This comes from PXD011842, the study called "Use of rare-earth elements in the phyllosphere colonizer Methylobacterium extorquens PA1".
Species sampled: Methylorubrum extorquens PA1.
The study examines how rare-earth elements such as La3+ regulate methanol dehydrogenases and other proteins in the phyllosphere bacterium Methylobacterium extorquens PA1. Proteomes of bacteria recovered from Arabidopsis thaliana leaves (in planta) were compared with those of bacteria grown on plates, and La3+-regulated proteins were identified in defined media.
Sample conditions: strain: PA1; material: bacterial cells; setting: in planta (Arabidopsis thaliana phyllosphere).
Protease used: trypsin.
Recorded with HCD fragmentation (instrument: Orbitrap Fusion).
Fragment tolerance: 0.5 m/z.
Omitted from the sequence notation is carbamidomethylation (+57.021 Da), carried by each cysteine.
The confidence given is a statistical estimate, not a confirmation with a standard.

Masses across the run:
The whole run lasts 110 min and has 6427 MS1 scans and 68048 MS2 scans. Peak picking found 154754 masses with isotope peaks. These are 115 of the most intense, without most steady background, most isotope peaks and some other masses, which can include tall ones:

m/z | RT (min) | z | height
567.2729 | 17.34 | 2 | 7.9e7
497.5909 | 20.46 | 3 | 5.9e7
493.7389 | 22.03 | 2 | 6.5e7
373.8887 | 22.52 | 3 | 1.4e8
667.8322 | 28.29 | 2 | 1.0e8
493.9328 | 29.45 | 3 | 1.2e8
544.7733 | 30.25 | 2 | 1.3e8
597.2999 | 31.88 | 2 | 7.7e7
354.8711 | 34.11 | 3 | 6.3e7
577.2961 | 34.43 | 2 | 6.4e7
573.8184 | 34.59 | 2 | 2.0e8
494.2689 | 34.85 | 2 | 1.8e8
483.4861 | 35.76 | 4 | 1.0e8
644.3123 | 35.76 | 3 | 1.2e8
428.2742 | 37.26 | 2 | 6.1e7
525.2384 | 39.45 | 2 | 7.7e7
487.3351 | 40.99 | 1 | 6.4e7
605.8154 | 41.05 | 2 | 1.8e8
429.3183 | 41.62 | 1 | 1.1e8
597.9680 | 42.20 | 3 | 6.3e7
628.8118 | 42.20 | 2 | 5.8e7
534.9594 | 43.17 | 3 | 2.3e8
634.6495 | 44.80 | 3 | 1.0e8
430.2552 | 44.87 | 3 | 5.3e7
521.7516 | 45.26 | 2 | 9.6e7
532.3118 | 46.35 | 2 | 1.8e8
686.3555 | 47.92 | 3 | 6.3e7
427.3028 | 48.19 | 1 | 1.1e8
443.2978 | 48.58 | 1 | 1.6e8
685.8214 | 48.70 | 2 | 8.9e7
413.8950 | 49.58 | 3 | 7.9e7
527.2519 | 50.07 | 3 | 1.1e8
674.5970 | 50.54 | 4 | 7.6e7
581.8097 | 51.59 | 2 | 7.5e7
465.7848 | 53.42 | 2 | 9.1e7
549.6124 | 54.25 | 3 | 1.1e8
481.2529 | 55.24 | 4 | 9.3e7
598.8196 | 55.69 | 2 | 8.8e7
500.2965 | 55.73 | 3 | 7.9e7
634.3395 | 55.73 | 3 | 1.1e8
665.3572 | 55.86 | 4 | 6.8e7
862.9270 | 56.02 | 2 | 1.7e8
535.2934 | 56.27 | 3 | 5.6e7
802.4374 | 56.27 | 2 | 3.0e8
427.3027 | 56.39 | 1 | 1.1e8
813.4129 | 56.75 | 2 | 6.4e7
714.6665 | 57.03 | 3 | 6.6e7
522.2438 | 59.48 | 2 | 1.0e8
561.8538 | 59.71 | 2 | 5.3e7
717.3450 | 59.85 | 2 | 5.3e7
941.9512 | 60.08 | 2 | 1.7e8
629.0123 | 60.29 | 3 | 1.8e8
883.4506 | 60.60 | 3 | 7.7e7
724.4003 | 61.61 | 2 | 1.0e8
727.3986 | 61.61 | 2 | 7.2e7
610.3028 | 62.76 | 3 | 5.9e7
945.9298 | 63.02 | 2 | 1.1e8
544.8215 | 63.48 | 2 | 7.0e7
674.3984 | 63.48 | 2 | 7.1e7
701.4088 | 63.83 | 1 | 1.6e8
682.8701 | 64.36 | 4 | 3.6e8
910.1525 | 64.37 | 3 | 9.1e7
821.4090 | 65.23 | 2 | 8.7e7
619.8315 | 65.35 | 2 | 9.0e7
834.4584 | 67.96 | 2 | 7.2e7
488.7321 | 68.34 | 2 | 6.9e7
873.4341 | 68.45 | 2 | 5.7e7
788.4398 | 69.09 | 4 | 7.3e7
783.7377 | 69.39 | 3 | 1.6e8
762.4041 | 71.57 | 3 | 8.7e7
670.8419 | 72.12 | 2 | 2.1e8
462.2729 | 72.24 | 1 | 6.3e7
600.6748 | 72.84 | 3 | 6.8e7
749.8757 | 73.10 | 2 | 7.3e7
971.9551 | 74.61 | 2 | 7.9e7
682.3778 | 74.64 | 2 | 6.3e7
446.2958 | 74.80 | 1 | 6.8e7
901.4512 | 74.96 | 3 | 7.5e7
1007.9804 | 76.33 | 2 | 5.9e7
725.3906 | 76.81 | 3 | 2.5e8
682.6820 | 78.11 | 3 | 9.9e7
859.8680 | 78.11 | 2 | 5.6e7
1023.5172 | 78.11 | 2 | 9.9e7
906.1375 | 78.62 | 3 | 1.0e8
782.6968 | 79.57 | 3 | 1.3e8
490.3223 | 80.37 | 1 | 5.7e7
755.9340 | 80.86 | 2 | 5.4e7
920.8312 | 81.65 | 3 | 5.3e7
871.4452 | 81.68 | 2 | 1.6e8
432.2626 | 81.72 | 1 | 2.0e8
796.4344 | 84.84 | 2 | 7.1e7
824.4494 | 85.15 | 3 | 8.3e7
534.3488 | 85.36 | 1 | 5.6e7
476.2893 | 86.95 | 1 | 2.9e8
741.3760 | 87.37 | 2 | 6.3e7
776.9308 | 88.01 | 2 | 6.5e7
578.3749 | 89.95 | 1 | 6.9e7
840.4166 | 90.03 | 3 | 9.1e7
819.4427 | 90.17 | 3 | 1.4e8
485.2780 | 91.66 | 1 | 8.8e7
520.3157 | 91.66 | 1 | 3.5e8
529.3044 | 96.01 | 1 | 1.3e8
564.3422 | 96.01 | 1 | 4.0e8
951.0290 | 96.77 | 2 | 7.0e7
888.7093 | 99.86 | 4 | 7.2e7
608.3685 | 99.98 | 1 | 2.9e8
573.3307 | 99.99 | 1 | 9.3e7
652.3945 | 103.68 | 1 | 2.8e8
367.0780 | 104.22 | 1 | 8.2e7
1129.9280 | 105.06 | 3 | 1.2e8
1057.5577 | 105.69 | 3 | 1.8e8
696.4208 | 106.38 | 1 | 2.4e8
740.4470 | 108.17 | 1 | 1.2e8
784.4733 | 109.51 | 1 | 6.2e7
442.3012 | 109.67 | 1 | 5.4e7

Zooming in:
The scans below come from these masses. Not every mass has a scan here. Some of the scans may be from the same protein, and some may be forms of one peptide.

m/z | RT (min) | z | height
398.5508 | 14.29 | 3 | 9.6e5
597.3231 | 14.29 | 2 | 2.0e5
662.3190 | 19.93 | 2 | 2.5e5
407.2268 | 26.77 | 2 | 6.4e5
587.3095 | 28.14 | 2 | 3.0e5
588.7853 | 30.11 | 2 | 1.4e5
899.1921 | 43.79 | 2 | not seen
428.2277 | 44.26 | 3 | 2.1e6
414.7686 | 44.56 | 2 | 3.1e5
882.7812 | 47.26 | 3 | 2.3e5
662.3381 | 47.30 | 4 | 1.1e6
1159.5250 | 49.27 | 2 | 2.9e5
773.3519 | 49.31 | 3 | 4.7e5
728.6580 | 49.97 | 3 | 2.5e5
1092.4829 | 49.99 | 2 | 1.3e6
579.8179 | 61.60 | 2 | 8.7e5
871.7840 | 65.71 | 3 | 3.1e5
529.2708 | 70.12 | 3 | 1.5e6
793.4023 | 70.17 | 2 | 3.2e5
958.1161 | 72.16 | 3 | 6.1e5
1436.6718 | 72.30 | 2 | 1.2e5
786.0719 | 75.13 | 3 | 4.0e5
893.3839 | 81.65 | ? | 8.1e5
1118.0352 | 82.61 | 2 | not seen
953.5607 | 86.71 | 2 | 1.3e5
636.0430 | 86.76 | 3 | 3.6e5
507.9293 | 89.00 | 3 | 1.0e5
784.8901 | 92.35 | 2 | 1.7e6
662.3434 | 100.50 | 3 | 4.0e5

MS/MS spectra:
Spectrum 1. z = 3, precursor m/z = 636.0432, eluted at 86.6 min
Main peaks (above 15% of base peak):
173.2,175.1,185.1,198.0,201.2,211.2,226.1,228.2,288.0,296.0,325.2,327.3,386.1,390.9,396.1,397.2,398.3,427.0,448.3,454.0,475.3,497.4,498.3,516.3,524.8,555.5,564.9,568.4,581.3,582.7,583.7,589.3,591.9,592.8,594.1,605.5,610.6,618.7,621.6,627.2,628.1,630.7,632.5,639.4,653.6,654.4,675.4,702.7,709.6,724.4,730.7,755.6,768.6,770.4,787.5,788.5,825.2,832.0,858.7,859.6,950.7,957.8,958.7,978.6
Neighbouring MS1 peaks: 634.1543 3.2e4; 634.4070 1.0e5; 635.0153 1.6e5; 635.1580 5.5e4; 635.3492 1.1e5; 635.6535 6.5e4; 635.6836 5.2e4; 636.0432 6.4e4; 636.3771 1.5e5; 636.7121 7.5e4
Sequences that fit:
#1 VQVVNIAPQVAGTIVELR (0.99)
Ions assigned: y1 = 175.1 | b2-NH3 = 211.2 | b2 = 228.2 | b3 = 327.3 | b9++ = 475.3 | y4-H2O = 498.3 | y4 = 516.3 | b10++ = 524.8 | y11++ = 591.9 | b13++ = 639.4 | b6 = 653.6 | b6 M+1 = 654.4 | b7 = 724.4 | y7 = 787.5 | y7 M+1 = 788.5 | y8 = 858.7 | y9 = 957.8 | y9 M+1 = 958.7

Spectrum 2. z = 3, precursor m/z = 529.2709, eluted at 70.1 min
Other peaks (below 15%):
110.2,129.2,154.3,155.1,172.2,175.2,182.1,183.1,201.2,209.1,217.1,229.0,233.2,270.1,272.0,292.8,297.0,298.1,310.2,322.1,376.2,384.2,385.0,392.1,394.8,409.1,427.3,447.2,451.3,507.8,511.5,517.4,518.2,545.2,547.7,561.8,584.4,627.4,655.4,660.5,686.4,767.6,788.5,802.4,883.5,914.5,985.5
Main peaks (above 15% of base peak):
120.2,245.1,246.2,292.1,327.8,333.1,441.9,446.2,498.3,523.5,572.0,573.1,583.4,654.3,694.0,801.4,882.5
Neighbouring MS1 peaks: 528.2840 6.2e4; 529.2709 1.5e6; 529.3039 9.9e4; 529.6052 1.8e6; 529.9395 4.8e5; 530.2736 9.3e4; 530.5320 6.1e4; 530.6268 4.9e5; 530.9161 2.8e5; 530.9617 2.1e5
Sequences that fit:
#1 QADEFIDLAHLASR (0.99)
Ions assigned: Imm-H = 110.2 | Imm-F = 120.2 | a2 = 172.2 | y1 = 175.2 | b2-H2O = 182.1 | b2-NH3 = 183.1 | y2-NH3 = 245.1 | y5++ = 292.1 | b3-NH3 = 298.1 | y6++ = 327.8 | y3 = 333.1 | y7++ = 384.2 | b4-NH3 = 427.3 | y8++ = 441.9 | y4 = 446.2 | y4 M+1 = 447.2 | y9++ = 498.3 | parent-H2O+++ = 523.5 | b10-H2O++ = 561.8 | y10++ = 572.0 | y5 = 583.4 | y5 M+1 = 584.4 | b11++ or y11-H2O++ = 627.4 | y6 = 654.3 | y6 M+1 = 655.4 | b6-H2O = 686.4 | y12++ = 694.0 | y7 = 767.6 | b7-H2O = 801.4 | y8 = 882.5 | y8 M+1 = 883.5 | b8-H2O = 914.5 | b9-H2O = 985.5

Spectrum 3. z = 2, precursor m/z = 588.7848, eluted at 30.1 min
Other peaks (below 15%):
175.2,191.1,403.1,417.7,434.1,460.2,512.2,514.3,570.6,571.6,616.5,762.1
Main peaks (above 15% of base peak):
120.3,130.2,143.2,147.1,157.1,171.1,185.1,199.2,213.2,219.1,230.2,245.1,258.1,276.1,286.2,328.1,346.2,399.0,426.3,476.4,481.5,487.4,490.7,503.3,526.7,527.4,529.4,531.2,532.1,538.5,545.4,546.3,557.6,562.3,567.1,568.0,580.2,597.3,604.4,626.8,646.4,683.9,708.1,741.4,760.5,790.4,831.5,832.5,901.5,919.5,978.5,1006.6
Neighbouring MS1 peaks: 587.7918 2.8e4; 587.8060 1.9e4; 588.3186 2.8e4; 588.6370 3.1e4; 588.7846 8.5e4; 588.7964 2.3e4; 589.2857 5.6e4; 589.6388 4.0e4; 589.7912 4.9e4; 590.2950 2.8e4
Sequences that fit:
#1 TPFANTPGDTR (0.99)
Ions assigned: Imm-F = 120.3 | y1-H2O = 157.1 | a2 = 171.1 | y1 = 175.2 | b2 = 199.2 | y2 = 276.1 | b3-H2O = 328.1 | b3 = 346.2 | b5-NH3 = 514.3 | b5 = 531.2 | y10++ = 538.5 | y5 = 545.4 | y5 M+1 = 546.3 | parent-H2O++ = 580.2 | y6 = 646.4 | y7 = 760.5 | y8 = 831.5 | b9 = 901.5 | y9 = 978.5

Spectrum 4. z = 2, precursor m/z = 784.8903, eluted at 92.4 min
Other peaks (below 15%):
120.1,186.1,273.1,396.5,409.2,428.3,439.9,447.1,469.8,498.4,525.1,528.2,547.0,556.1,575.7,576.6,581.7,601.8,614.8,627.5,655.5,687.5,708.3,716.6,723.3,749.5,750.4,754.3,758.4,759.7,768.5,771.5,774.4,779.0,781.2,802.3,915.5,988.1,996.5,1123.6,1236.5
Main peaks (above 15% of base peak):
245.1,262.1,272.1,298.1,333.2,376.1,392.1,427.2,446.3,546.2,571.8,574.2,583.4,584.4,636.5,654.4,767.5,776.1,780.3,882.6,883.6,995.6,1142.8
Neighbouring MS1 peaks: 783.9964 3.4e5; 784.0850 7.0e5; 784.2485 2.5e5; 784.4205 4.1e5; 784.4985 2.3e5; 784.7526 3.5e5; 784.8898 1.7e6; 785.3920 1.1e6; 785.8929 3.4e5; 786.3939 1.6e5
Compared with scan 2, this peptide measures about 17.02 Da lighter. The peaks in common include scan 2's y3, y4, y5, y6, y7, y8, y9++ and y10++.
Sequences that fit:
#1 [-17.0265]-QADEFIDLAHLASR (0.99)
Ions assigned: Imm-F = 120.1 | y2 = 262.1 | b3 = 298.1 | y3 = 333.2 | b4-H2O = 409.2 | b4 = 427.2 | y4 = 446.3 | y9++ = 498.4 | a5 = 546.2 | b5-H2O = 556.1 | y10++ = 571.8 | b5 = 574.2 | y5 = 583.4 | y5 M+1 = 584.4 | y11++ = 636.5 | y6 = 654.4 | y6 M+1 = 655.5 | b6 = 687.5 | y7-NH3 = 750.4 | y7 = 767.5 | y7 M+1 = 768.5 | a7 = 774.4 | parent-H2O++ = 776.1 | b7 = 802.3 | y8 = 882.6 | y8 M+1 = 883.6 | b8 = 915.5 | y9 = 995.6 | y9 M+1 = 996.5 | b10 = 1123.6 | y10 = 1142.8 | b11 = 1236.5

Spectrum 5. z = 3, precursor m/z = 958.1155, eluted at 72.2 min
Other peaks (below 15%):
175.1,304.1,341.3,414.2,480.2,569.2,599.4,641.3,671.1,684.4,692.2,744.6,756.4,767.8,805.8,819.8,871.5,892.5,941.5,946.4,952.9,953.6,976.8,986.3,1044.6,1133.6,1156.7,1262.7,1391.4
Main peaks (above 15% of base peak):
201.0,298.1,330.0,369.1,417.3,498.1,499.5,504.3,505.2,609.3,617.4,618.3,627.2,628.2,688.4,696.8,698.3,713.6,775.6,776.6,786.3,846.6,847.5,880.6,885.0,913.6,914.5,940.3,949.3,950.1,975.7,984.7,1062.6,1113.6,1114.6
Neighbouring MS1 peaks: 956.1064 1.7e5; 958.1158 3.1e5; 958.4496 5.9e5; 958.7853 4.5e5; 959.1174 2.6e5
Sequences that fit:
#1 AVIGDAGEAEAEPAEAEEASEASAISLER (0.99)
Ions assigned: y1 = 175.1 | b4 = 341.3 | y3 = 417.3 | y4 = 504.3 | y4 M+1 = 505.2 | y5-H2O = 599.4 | y5 = 617.4 | y5 M+1 = 618.3 | b14++ = 641.3 | y6 = 688.4 | b8 = 713.6 | a9 = 756.4 | y7 = 775.6 | y7 M+1 = 776.6 | y8 = 846.6 | y8 M+1 = 847.5 | y17-H2O++ = 871.5 | y17++ = 880.6 | b10 = 913.6 | b10 M+1 = 914.5 | b20++ = 949.3 | y9 = 975.7 | y9 M+1 = 976.8 | b11 = 984.7 | y10-H2O = 1044.6 | y10 = 1062.6 | b12 = 1113.6 | b12 M+1 = 1114.6 | y11 = 1133.6 | y12 = 1262.7

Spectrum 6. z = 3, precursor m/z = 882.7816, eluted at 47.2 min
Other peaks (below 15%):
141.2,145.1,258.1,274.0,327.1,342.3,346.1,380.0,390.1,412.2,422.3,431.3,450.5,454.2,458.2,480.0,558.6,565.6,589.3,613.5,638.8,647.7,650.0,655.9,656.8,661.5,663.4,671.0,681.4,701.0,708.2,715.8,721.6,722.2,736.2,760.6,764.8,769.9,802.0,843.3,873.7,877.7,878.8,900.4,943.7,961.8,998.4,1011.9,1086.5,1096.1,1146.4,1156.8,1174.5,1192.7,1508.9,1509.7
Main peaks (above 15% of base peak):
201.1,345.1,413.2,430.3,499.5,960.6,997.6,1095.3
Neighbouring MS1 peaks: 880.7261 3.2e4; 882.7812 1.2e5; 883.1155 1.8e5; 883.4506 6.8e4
Sequences that fit:
#1 SGEAIPATPGTGVPIETAPPPAGEHHR (0.90)
Ions assigned: b2 = 145.1 | b3 = 274.0 | b4-H2O = 327.1 | b4 = 345.1 | a5 = 430.3 | y8++ = 450.5 | b5 = 458.2 | y9++ = 499.5 | y8 = 900.4 | y19++ = 960.6 | y9 or b22-H2O++ = 997.6 | y22-NH3++ or y22-H2O++ = 1086.5 | y22++ = 1095.3 | y14 = 1508.9 | y14 M+1 = 1509.7

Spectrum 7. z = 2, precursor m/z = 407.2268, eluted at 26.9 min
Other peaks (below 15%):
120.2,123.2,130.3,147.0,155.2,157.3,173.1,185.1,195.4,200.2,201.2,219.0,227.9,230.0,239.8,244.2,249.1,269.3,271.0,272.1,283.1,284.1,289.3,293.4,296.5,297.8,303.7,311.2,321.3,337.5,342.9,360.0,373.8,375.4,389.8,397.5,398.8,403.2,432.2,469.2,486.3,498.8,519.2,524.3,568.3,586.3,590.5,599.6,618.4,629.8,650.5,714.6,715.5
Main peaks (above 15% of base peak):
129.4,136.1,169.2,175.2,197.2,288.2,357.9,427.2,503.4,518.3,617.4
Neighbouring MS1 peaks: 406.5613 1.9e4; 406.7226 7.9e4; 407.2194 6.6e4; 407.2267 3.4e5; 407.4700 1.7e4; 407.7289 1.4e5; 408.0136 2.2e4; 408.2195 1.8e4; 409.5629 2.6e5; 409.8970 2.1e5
Sequences that fit:
#1 VPVDDIR (0.99)
Ions assigned: a2 = 169.2 | y1 = 175.2 | b2 = 197.2 | y2 = 288.2 | y6++ = 357.9 | y3 = 403.2 | y4 = 518.3 | y4 M+1 = 519.2 | y5 = 617.4 | y5 M+1 = 618.4 | y6 = 714.6 | y6 M+1 = 715.5

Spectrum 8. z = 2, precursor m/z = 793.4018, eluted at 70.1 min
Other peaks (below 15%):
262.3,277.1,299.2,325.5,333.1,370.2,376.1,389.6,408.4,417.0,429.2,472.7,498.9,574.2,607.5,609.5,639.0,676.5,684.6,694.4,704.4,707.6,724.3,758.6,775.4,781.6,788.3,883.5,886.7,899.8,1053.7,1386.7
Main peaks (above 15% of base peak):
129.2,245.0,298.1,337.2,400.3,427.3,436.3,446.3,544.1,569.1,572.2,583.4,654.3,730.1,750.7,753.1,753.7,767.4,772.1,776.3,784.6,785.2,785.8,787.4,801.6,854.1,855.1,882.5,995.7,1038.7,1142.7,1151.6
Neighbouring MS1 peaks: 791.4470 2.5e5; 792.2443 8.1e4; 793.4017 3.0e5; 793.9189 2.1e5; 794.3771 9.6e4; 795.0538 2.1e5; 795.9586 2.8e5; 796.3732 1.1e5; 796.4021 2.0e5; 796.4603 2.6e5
Same neutral mass as scan 2, at another charge and at about the same time. Shared peaks include that scan's y3, y4, y5, y6, y7, y8 and y10++.
Sequences that fit:
#1 QADEFIDLAHLASR (0.99)
Ions assigned: y2 = 262.3 | b3-NH3 = 298.1 | y3 = 333.1 | b4-NH3 = 427.3 | y4 = 446.3 | y10++ = 572.2 | b5-NH3 = 574.2 | y5 = 583.4 | y6 = 654.3 | b6 = 704.4 | y7 = 767.4 | parent-H2O++ = 784.6 | y8 = 882.5 | y8 M+1 = 883.5 | y9 = 995.7 | y10 = 1142.7 | y12 = 1386.7

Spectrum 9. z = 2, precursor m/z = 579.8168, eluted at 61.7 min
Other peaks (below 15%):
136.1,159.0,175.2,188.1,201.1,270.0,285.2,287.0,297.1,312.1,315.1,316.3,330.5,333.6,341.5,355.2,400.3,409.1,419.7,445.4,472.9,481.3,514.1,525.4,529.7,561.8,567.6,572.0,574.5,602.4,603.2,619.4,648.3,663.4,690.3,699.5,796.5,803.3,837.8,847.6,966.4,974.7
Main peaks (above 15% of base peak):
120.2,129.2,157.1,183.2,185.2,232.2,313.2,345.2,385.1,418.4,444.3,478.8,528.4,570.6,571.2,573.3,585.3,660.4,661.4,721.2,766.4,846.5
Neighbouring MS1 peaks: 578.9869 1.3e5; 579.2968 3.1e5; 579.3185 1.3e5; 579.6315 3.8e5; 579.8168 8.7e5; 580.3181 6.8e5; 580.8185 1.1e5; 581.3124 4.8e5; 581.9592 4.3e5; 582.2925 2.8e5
Sequences that fit:
#1 LAQWSEVLGR (0.99)
Ions assigned: a2 or y1-H2O = 157.1 | Imm-W = 159.0 | y1 = 175.2 | b2 = 185.2 | y2 = 232.2 | a3 = 285.2 | b3 = 313.2 | y3 = 345.2 | y4 = 444.3 | y8-H2O++ = 478.8 | b4-H2O = 481.3 | y5 = 573.3 | y5 M+1 = 574.5 | y6 = 660.4 | y6 M+1 = 661.4 | b7-H2O = 796.5 | y7 = 846.5 | y7 M+1 = 847.6 | b9-H2O = 966.4 | y8 = 974.7

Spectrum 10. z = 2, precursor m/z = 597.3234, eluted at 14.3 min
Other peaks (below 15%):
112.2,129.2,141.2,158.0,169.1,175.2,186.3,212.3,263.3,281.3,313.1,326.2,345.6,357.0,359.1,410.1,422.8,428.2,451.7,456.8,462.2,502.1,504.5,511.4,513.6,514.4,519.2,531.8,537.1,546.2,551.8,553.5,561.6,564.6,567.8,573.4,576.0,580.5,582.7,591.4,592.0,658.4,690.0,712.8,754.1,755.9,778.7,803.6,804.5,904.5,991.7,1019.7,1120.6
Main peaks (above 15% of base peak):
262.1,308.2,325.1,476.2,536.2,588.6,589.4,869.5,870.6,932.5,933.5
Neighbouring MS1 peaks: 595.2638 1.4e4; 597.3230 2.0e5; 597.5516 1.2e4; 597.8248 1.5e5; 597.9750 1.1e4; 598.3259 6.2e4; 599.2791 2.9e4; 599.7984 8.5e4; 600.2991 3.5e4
Sequences that fit:
#1 APRPNPGLESR (0.99)
Ions assigned: a2 = 141.2 | b2 = 169.1 | y1 = 175.2 | y2 = 262.1 | y5++ = 281.3 | b3-NH3 = 308.2 | b3 = 325.1 | y4 or y9-H2O++ = 504.5 | y9++ = 513.6 | parent-H2O++ = 588.6 | y6 = 658.4 | b8 = 803.6 | b8 M+1 = 804.5 | y8 = 869.5 | y8 M+1 = 870.6 | a9 = 904.5 | b9 = 932.5 | b9 M+1 = 933.5 | b10 = 1019.7

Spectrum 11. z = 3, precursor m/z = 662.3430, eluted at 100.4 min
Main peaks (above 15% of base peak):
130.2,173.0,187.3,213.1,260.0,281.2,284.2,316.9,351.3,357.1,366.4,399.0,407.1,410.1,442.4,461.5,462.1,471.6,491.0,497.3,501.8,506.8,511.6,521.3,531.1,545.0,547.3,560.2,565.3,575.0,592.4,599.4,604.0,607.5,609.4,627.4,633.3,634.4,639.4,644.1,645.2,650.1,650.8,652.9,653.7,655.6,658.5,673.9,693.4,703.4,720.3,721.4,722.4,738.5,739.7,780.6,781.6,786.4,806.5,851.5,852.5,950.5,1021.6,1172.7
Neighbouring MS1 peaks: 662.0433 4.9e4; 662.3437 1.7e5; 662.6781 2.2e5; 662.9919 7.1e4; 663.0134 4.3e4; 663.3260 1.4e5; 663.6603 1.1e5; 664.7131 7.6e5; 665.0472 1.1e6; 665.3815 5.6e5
Sequences that fit:
#1 DIWHSVPDALASTANFLK (0.99)
Ions assigned: y1-NH3 = 130.2 | y3 = 407.1 | b9++ = 511.6 | y4 = 521.3 | y5 = 592.4 | b5 = 639.4 | y13++ = 673.9 | y6 = 693.4 | b6 = 738.5 | b6 M+1 = 739.7 | y7 = 780.6 | y7 M+1 = 781.6 | y15++ = 786.4 | y8 = 851.5 | y8 M+1 = 852.5 | b8 = 950.5 | b9 = 1021.6

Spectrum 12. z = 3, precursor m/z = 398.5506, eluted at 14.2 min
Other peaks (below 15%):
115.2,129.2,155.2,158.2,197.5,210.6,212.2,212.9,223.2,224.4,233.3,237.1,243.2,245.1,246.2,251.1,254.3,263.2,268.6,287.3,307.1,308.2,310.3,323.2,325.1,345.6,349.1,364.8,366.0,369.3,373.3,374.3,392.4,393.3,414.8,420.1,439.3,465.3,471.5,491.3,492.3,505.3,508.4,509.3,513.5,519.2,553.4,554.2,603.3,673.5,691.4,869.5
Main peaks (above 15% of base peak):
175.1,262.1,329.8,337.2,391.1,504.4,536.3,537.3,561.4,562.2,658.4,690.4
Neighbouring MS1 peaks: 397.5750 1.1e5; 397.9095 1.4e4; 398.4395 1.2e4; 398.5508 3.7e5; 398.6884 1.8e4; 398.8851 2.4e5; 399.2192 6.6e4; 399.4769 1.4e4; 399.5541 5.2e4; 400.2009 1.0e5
Same neutral mass as scan 10, in a different charge state and at about the same time. Shared peaks include that scan's b3, y1, y2, y6, y8 and y9++.
Sequences that fit:
#1 APRPNPGLESR (0.99)
Ions assigned: y1-NH3 = 158.2 | y1 = 175.1 | y2-NH3 = 245.1 | y2 = 262.1 | b5++ = 268.6 | b3-NH3 or b6-H2O++ = 308.2 | b3 = 325.1 | y6++ = 329.8 | b7++ = 345.6 | y3-H2O = 373.3 | y3 = 391.1 | y4 = 504.4 | y4 M+1 = 505.3 | y9++ = 513.5 | b5 = 536.3 | b5 M+1 = 537.3 | y5 = 561.4 | y5 M+1 = 562.2 | y6 = 658.4 | b7 = 690.4 | b7 M+1 = 691.4 | y8 = 869.5

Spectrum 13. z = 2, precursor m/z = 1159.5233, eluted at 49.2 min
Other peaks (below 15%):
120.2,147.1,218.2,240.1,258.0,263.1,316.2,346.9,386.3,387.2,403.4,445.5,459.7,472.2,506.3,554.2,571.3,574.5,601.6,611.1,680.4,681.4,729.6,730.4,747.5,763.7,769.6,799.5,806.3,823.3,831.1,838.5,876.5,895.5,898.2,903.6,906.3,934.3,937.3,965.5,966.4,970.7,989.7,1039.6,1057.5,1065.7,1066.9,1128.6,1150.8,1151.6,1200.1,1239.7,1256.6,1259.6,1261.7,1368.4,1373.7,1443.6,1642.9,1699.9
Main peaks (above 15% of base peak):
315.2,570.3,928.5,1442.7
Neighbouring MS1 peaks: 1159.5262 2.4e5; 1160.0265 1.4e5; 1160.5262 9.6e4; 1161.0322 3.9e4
Sequences that fit:
#1 FDLNEGAEGEQAEETQPSAPAK (0.99)
Ions assigned: y1 = 147.1 | y2 = 218.2 | b2 = 263.1 | y3 = 315.2 | y4 = 386.3 | b4-H2O = 472.2 | y6 = 570.3 | y6 M+1 = 571.3 | y7-H2O = 680.4 | b7-NH3 = 730.4 | b7 = 747.5 | y8 = 799.5 | b8 = 876.5 | y9 = 928.5 | y10-H2O = 1039.6 | y10 = 1057.5 | y11 = 1128.6 | parent-H2O++ = 1150.8 | y12-NH3 = 1239.7 | y12 = 1256.6 | b12 = 1261.7 | b13-NH3 = 1373.7 | y14 = 1442.7 | y14 M+1 = 1443.6 | y16 = 1642.9 | y17 = 1699.9

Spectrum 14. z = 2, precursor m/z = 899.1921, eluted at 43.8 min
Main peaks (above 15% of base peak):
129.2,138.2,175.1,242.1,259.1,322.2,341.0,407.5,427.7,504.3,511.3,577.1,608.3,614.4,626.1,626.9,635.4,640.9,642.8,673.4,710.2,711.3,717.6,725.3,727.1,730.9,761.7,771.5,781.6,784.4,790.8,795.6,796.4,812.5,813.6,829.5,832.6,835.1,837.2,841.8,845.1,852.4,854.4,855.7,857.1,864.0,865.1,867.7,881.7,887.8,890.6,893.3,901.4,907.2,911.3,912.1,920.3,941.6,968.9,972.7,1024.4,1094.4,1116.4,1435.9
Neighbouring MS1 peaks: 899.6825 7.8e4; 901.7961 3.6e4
Sequences that fit: no peptide assigned

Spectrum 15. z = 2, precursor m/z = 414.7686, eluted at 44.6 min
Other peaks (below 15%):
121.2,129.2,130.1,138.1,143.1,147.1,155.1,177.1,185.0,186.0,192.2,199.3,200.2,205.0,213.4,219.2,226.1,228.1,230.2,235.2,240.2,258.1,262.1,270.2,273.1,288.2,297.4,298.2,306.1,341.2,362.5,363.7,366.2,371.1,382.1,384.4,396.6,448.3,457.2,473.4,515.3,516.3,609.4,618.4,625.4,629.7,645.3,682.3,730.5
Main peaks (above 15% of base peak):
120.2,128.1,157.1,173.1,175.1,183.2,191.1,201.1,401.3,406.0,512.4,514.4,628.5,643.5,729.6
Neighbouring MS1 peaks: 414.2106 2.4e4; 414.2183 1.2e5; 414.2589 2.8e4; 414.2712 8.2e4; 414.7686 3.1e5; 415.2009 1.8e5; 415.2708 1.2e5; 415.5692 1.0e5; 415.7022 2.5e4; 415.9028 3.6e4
Sequences that fit:
#1 VTNLLLR (0.95)
Ions assigned: y1-H2O = 157.1 | a2 = 173.1 | y1 = 175.1 | b2-H2O = 183.2 | b2 = 201.1 | y2-H2O = 270.2 | y2 = 288.2 | b3-NH3 = 298.2 | y3 = 401.3 | parent-H2O++ = 406.0 | y4 = 514.4 | y4 M+1 = 515.3 | y5 = 628.5 | y6 = 729.6 | y6 M+1 = 730.5

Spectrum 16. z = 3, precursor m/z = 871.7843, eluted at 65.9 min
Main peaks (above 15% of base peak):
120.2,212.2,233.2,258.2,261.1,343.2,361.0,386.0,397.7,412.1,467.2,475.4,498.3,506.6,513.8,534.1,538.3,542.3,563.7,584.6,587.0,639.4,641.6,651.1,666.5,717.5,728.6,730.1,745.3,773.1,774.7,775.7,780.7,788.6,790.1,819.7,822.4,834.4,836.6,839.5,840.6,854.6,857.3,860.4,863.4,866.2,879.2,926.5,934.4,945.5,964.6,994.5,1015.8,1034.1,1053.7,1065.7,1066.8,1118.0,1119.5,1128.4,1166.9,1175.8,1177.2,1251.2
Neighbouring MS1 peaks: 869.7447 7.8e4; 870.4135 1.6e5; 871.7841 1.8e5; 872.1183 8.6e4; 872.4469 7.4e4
Sequences that fit:
#1 LFVASTHTPVLFFSDQGQAYKEK (0.90)
Ions assigned: Imm-F = 120.2 | a2 = 233.2 | y9++ = 534.1 | y11++ = 651.1 | y19+++ = 728.6 | b14++ = 774.7 | y22+++ = 834.4 | b8-H2O = 839.5 | b8 = 857.3 | parent-H2O+++ = 866.2 | y15++ = 879.2 | b10 = 1053.7 | y9 = 1066.8 | b11 = 1166.9 | y21++ = 1177.2

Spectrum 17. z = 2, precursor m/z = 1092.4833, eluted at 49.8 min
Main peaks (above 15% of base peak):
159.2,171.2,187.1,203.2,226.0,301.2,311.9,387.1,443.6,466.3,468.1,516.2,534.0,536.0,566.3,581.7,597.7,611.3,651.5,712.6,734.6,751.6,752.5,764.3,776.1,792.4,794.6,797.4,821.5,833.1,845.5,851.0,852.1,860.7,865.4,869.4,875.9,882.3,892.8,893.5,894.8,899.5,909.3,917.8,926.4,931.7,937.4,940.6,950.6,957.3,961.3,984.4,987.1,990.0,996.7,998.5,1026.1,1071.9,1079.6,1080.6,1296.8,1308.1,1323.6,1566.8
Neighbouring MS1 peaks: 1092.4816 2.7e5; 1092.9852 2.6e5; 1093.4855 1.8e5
Sequences that fit:
#1 VVSVEHIEGEDENENGEEAV (0.99)
Ions assigned: a2 or y2-H2O = 171.2 | b6 = 651.5 | b7 = 764.3 | b16++ = 869.4 | b8 = 893.5 | b9 = 950.6 | y18-H2O++ = 984.4 | b18++ = 998.5 | b10 = 1079.6 | b12 = 1323.6 | b14 = 1566.8

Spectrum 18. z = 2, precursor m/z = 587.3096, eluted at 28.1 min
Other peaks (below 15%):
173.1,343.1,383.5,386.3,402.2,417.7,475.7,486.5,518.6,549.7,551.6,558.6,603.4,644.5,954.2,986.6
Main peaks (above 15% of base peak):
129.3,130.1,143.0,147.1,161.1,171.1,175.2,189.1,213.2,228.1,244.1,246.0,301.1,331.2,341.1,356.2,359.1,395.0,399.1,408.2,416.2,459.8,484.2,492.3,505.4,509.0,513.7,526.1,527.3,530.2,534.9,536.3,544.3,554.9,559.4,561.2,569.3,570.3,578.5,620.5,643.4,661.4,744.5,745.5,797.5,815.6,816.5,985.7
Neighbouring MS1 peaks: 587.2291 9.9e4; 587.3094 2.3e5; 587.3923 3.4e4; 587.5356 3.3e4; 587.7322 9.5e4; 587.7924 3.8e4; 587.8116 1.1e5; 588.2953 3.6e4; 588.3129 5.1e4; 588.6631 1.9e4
Sequences that fit:
#1 STGLATVQN[+0.9840]GPK (0.99)
Ions assigned: y1 = 147.1 | a2 = 161.1 | b2-H2O = 171.1 | b2 = 189.1 | b3-H2O = 228.1 | y2 = 244.1 | b3 = 246.0 | y3 = 301.1 | a4 = 331.2 | b4-H2O = 341.1 | b4 = 359.1 | a5 = 402.2 | y4 = 416.2 | y5 = 544.3 | parent-H2O++ = 578.5 | y6 = 643.4 | y6 M+1 = 644.5 | y7 = 744.5 | y7 M+1 = 745.5 | y8 = 815.6 | y8 M+1 = 816.5 | y10 = 985.7 | y10 M+1 = 986.6

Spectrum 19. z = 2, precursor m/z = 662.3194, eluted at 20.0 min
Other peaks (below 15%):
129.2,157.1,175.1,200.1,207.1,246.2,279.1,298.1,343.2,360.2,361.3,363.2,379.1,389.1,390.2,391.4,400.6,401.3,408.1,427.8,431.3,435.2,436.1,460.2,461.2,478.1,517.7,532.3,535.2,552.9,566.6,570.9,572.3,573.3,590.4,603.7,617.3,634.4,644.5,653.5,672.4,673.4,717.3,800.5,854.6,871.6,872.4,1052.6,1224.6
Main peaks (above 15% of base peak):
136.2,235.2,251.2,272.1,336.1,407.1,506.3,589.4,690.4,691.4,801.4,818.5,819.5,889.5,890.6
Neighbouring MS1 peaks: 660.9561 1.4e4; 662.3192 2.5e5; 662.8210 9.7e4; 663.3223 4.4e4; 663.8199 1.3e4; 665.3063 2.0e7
Sequences that fit:
#1 VGDYAQTGTANAR (0.99)
Ions assigned: a2 = 129.2 | Imm-Y = 136.2 | y1 = 175.1 | y2 = 246.2 | b3 = 272.1 | y3-NH3 = 343.2 | y3 = 360.2 | y4 = 431.3 | b4 = 435.2 | b5 = 506.3 | y5 = 532.3 | y6-NH3 = 572.3 | y6 = 589.4 | y6 M+1 = 590.4 | b6-NH3 = 617.3 | b6 = 634.4 | parent-H2O++ = 653.5 | y7-H2O = 672.4 | y7 = 690.4 | y7 M+1 = 691.4 | b7-H2O = 717.3 | y8-H2O = 800.5 | y8-NH3 = 801.4 | y8 = 818.5 | y8 M+1 = 819.5 | y9-H2O = 871.6 | y9-NH3 = 872.4 | y9 = 889.5 | y9 M+1 = 890.6 | y10 = 1052.6 | y12 = 1224.6

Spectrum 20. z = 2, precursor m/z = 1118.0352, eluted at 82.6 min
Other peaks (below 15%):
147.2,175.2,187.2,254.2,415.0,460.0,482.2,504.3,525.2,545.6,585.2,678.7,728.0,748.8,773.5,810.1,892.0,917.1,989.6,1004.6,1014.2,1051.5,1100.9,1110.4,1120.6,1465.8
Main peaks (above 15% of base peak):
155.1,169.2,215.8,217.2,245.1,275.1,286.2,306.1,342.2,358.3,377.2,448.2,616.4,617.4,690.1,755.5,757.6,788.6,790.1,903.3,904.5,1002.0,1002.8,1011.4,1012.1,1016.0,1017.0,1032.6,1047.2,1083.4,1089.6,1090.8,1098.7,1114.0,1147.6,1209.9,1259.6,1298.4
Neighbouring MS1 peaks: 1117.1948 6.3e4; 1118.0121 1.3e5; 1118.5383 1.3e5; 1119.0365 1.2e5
Sequences that fit:
#1 LMLIDGQGNFGSVDGDPAAAMR (0.99)
Ions assigned: y1 = 175.2 | a2 = 217.2 | b2 = 245.1 | y2 = 306.1 | b3 = 358.3 | y3 = 377.2 | y4 = 448.2 | y6 = 616.4 | y6 M+1 = 617.4 | y9 = 903.3 | y9 M+1 = 904.5 | b10 or y11 = 1089.6

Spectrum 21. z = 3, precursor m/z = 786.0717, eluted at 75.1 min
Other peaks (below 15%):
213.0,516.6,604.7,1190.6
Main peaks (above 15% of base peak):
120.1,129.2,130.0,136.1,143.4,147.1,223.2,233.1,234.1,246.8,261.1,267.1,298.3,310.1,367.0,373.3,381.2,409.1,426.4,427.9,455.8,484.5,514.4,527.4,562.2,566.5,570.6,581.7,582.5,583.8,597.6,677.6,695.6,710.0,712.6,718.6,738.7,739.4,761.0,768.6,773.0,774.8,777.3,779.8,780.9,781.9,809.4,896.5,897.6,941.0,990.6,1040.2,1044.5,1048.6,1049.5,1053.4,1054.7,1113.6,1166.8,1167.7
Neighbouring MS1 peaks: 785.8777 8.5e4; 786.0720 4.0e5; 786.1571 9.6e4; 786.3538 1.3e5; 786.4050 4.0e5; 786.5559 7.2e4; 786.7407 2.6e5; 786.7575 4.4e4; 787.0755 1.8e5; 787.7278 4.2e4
Compared with scan 16, this peptide measures about 257.14 Da lighter. Recurring here: that scan's b10, b11 and b14++. Shifted by that mass, divided by the ion's charge: scan 16's y9 to 809.4 (y7 here), y21++ to 1048.6 (y19++ here).
Sequences that fit:
#1 LFVASTHTPVLFFSDQGQAYK (0.90)
Ions assigned: Imm-F = 120.1 | y1-H2O = 129.2 | Imm-Y = 136.1 | y1 = 147.1 | a2 = 233.1 | b2 = 261.1 | y2 = 310.1 | y3 = 381.2 | b10++ = 527.4 | y5 = 566.5 | b11++ = 583.8 | b14++ = 774.8 | y7 = 809.4 | y8 = 896.5 | y19++ = 1048.6 | b10 = 1053.4 | b11 = 1166.8 | b11 M+1 = 1167.7 | y10 = 1190.6

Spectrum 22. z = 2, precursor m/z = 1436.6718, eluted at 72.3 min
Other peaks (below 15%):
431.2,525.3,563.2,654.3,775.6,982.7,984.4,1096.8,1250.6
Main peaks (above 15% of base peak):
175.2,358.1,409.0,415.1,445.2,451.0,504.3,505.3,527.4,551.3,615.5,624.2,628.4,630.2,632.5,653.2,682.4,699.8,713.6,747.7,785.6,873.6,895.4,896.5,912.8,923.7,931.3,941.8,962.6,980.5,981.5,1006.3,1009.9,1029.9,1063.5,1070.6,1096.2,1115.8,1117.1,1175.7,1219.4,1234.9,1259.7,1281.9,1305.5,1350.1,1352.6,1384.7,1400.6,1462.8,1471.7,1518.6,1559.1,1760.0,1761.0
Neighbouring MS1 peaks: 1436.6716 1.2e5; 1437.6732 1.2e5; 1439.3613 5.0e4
The same neutral mass as scan 5, at another charge and at about the same time. Shared peaks include that scan's b8, b11, y1, y4 and y7.
Sequences that fit:
#1 AVIGDAGEAEAEPAEAEEASEASAISLER (0.90)
Ions assigned: y1 = 175.2 | y4 = 504.3 | y4 M+1 = 505.3 | b6 = 527.4 | b8 = 713.6 | y7 = 775.6 | b10-H2O = 895.4 | y19++ = 980.5 | b11 = 984.4 | y14 = 1462.8 | y17 = 1760.0

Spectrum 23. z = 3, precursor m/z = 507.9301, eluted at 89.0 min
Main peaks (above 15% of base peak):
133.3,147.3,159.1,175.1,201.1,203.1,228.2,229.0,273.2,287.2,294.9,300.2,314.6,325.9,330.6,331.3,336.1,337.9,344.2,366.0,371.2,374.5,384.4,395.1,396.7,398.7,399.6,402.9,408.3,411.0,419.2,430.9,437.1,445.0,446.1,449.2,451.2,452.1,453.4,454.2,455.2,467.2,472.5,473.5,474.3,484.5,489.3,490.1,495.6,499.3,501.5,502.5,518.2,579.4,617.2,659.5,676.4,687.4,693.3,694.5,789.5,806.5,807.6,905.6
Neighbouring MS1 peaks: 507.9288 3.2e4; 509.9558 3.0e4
Sequences that fit:
#1 DAMAEVVLNQLYR (0.99)
Ions assigned: a2 = 159.1 | y1 = 175.1 | b6-H2O++ or b3-H2O = 300.2 | y3 = 451.2 | y7++ = 453.4 | b9++ = 472.5 | b5 = 518.2 | y4 = 579.4 | b6 = 617.2 | y5 = 693.3 | y5 M+1 = 694.5 | y6 = 806.5 | y6 M+1 = 807.6 | y7 = 905.6

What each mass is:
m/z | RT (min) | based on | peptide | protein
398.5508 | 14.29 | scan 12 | APRPNPGLESR | NYN domain-containing protein (A0A1S1P6F0)
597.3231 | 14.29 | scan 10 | APRPNPGLESR | NYN domain-containing protein (A0A1S1P6F0)
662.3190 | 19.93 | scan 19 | VGDYAQTGTANAR | Putative efflux pump component (A0A2N9AI69)
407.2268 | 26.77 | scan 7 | VPVDDIR | gyrA
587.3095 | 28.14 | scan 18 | STGLATVQN[+0.9840]GPK | Stringent starvation protein B (A0AAX3W985)
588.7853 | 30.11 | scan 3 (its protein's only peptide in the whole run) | TPFANTPGDTR | TonB C-terminal domain-containing protein (A0AAX3WEJ9) (rests on one peptide)
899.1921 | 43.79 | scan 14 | unassigned | -
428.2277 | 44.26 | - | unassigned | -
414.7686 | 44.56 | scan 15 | VTNLLLR | Putative efflux pump component (A0A2N9AI69)
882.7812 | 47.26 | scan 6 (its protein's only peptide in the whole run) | SGEAIPATPGTGVPIETAPPPAGEHHR | Uncharacterized protein (A0AAX3WJP9) (rests on one peptide)
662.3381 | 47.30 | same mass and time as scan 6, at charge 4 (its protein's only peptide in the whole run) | SGEAIPATPGTGVPIETAPPPAGEHHR | Uncharacterized protein (A0AAX3WJP9) (rests on one peptide)
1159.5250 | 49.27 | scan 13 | FDLNEGAEGEQAEETQPSAPAK | Stringent starvation protein B (A0AAX3W985)
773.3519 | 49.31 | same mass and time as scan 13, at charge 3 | FDLNEGAEGEQAEETQPSAPAK | Stringent starvation protein B (A0AAX3W985)
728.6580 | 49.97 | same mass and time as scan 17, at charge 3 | VVSVEHIEGEDENENGEEAV | gyrA
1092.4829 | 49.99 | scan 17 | VVSVEHIEGEDENENGEEAV | gyrA
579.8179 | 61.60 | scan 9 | LAQWSEVLGR | Lytic murein transglycosylase (A0AAX3WBG3)
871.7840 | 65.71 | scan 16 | LFVASTHTPVLFFSDQGQAYKEK | gyrA
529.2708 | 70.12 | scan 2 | QADEFIDLAHLASR | NYN domain-containing protein (A0A1S1P6F0)
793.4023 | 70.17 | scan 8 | QADEFIDLAHLASR | NYN domain-containing protein (A0A1S1P6F0)
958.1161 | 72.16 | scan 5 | AVIGDAGEAEAEPAEAEEASEASAISLER | gyrA
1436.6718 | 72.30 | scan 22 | AVIGDAGEAEAEPAEAEEASEASAISLER | gyrA
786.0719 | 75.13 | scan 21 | LFVASTHTPVLFFSDQGQAYK | gyrA
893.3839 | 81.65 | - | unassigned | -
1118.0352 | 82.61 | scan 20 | LMLIDGQGNFGSVDGDPAAAMR | gyrA
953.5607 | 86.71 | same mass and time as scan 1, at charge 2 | VQVVNIAPQVAGTIVELR | Putative efflux pump component (A0A2N9AI69)
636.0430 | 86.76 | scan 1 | VQVVNIAPQVAGTIVELR | Putative efflux pump component (A0A2N9AI69)
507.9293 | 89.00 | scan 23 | DAMAEVVLNQLYR | gyrA
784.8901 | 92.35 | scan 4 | [-17.0265]-QADEFIDLAHLASR | NYN domain-containing protein (A0A1S1P6F0)
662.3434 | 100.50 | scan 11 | DIWHSVPDALASTANFLK | Lytic murein transglycosylase (A0AAX3WBG3)

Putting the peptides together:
- Scans 1, 15 and 19: 3 peptides of Putative efflux pump component (TK0001_0447, A0A2N9AI69, Methylorubrum extorquens). These scans cover residues 85-102 and 205-224 of its 359 residues.
- Scans 2, 4, 8, 10 and 12: 2 peptides of NYN domain-containing protein (BK022_10455, A0A1S1P6F0, Methylorubrum extorquens). These scans cover residues 156-169 and 194-204 of its 218 residues.
- Scans 5, 7, 16, 17, 20, 21, 22 and 23: 7 peptides of DNA gyrase subunit A (gyrA, A0A1P8QMZ6, Methylorubrum extorquens). These scans cover residues 111-132, 320-332, 583-605, 764-792, 866-872 and 892-911 of its 911 residues.
- Scans 9 and 11: 2 peptides of Lytic murein transglycosylase (KEC54_16970, A0AAX3WBG3, Methylorubrum extorquens). These scans cover residues 102-111 and 216-233 of its 413 residues.
- Scans 13 and 18: 2 peptides of Stringent starvation protein B (KEC54_15005, A0AAX3W985, Methylorubrum extorquens). These scans cover residues 115-136 and 153-164 of its 217 residues.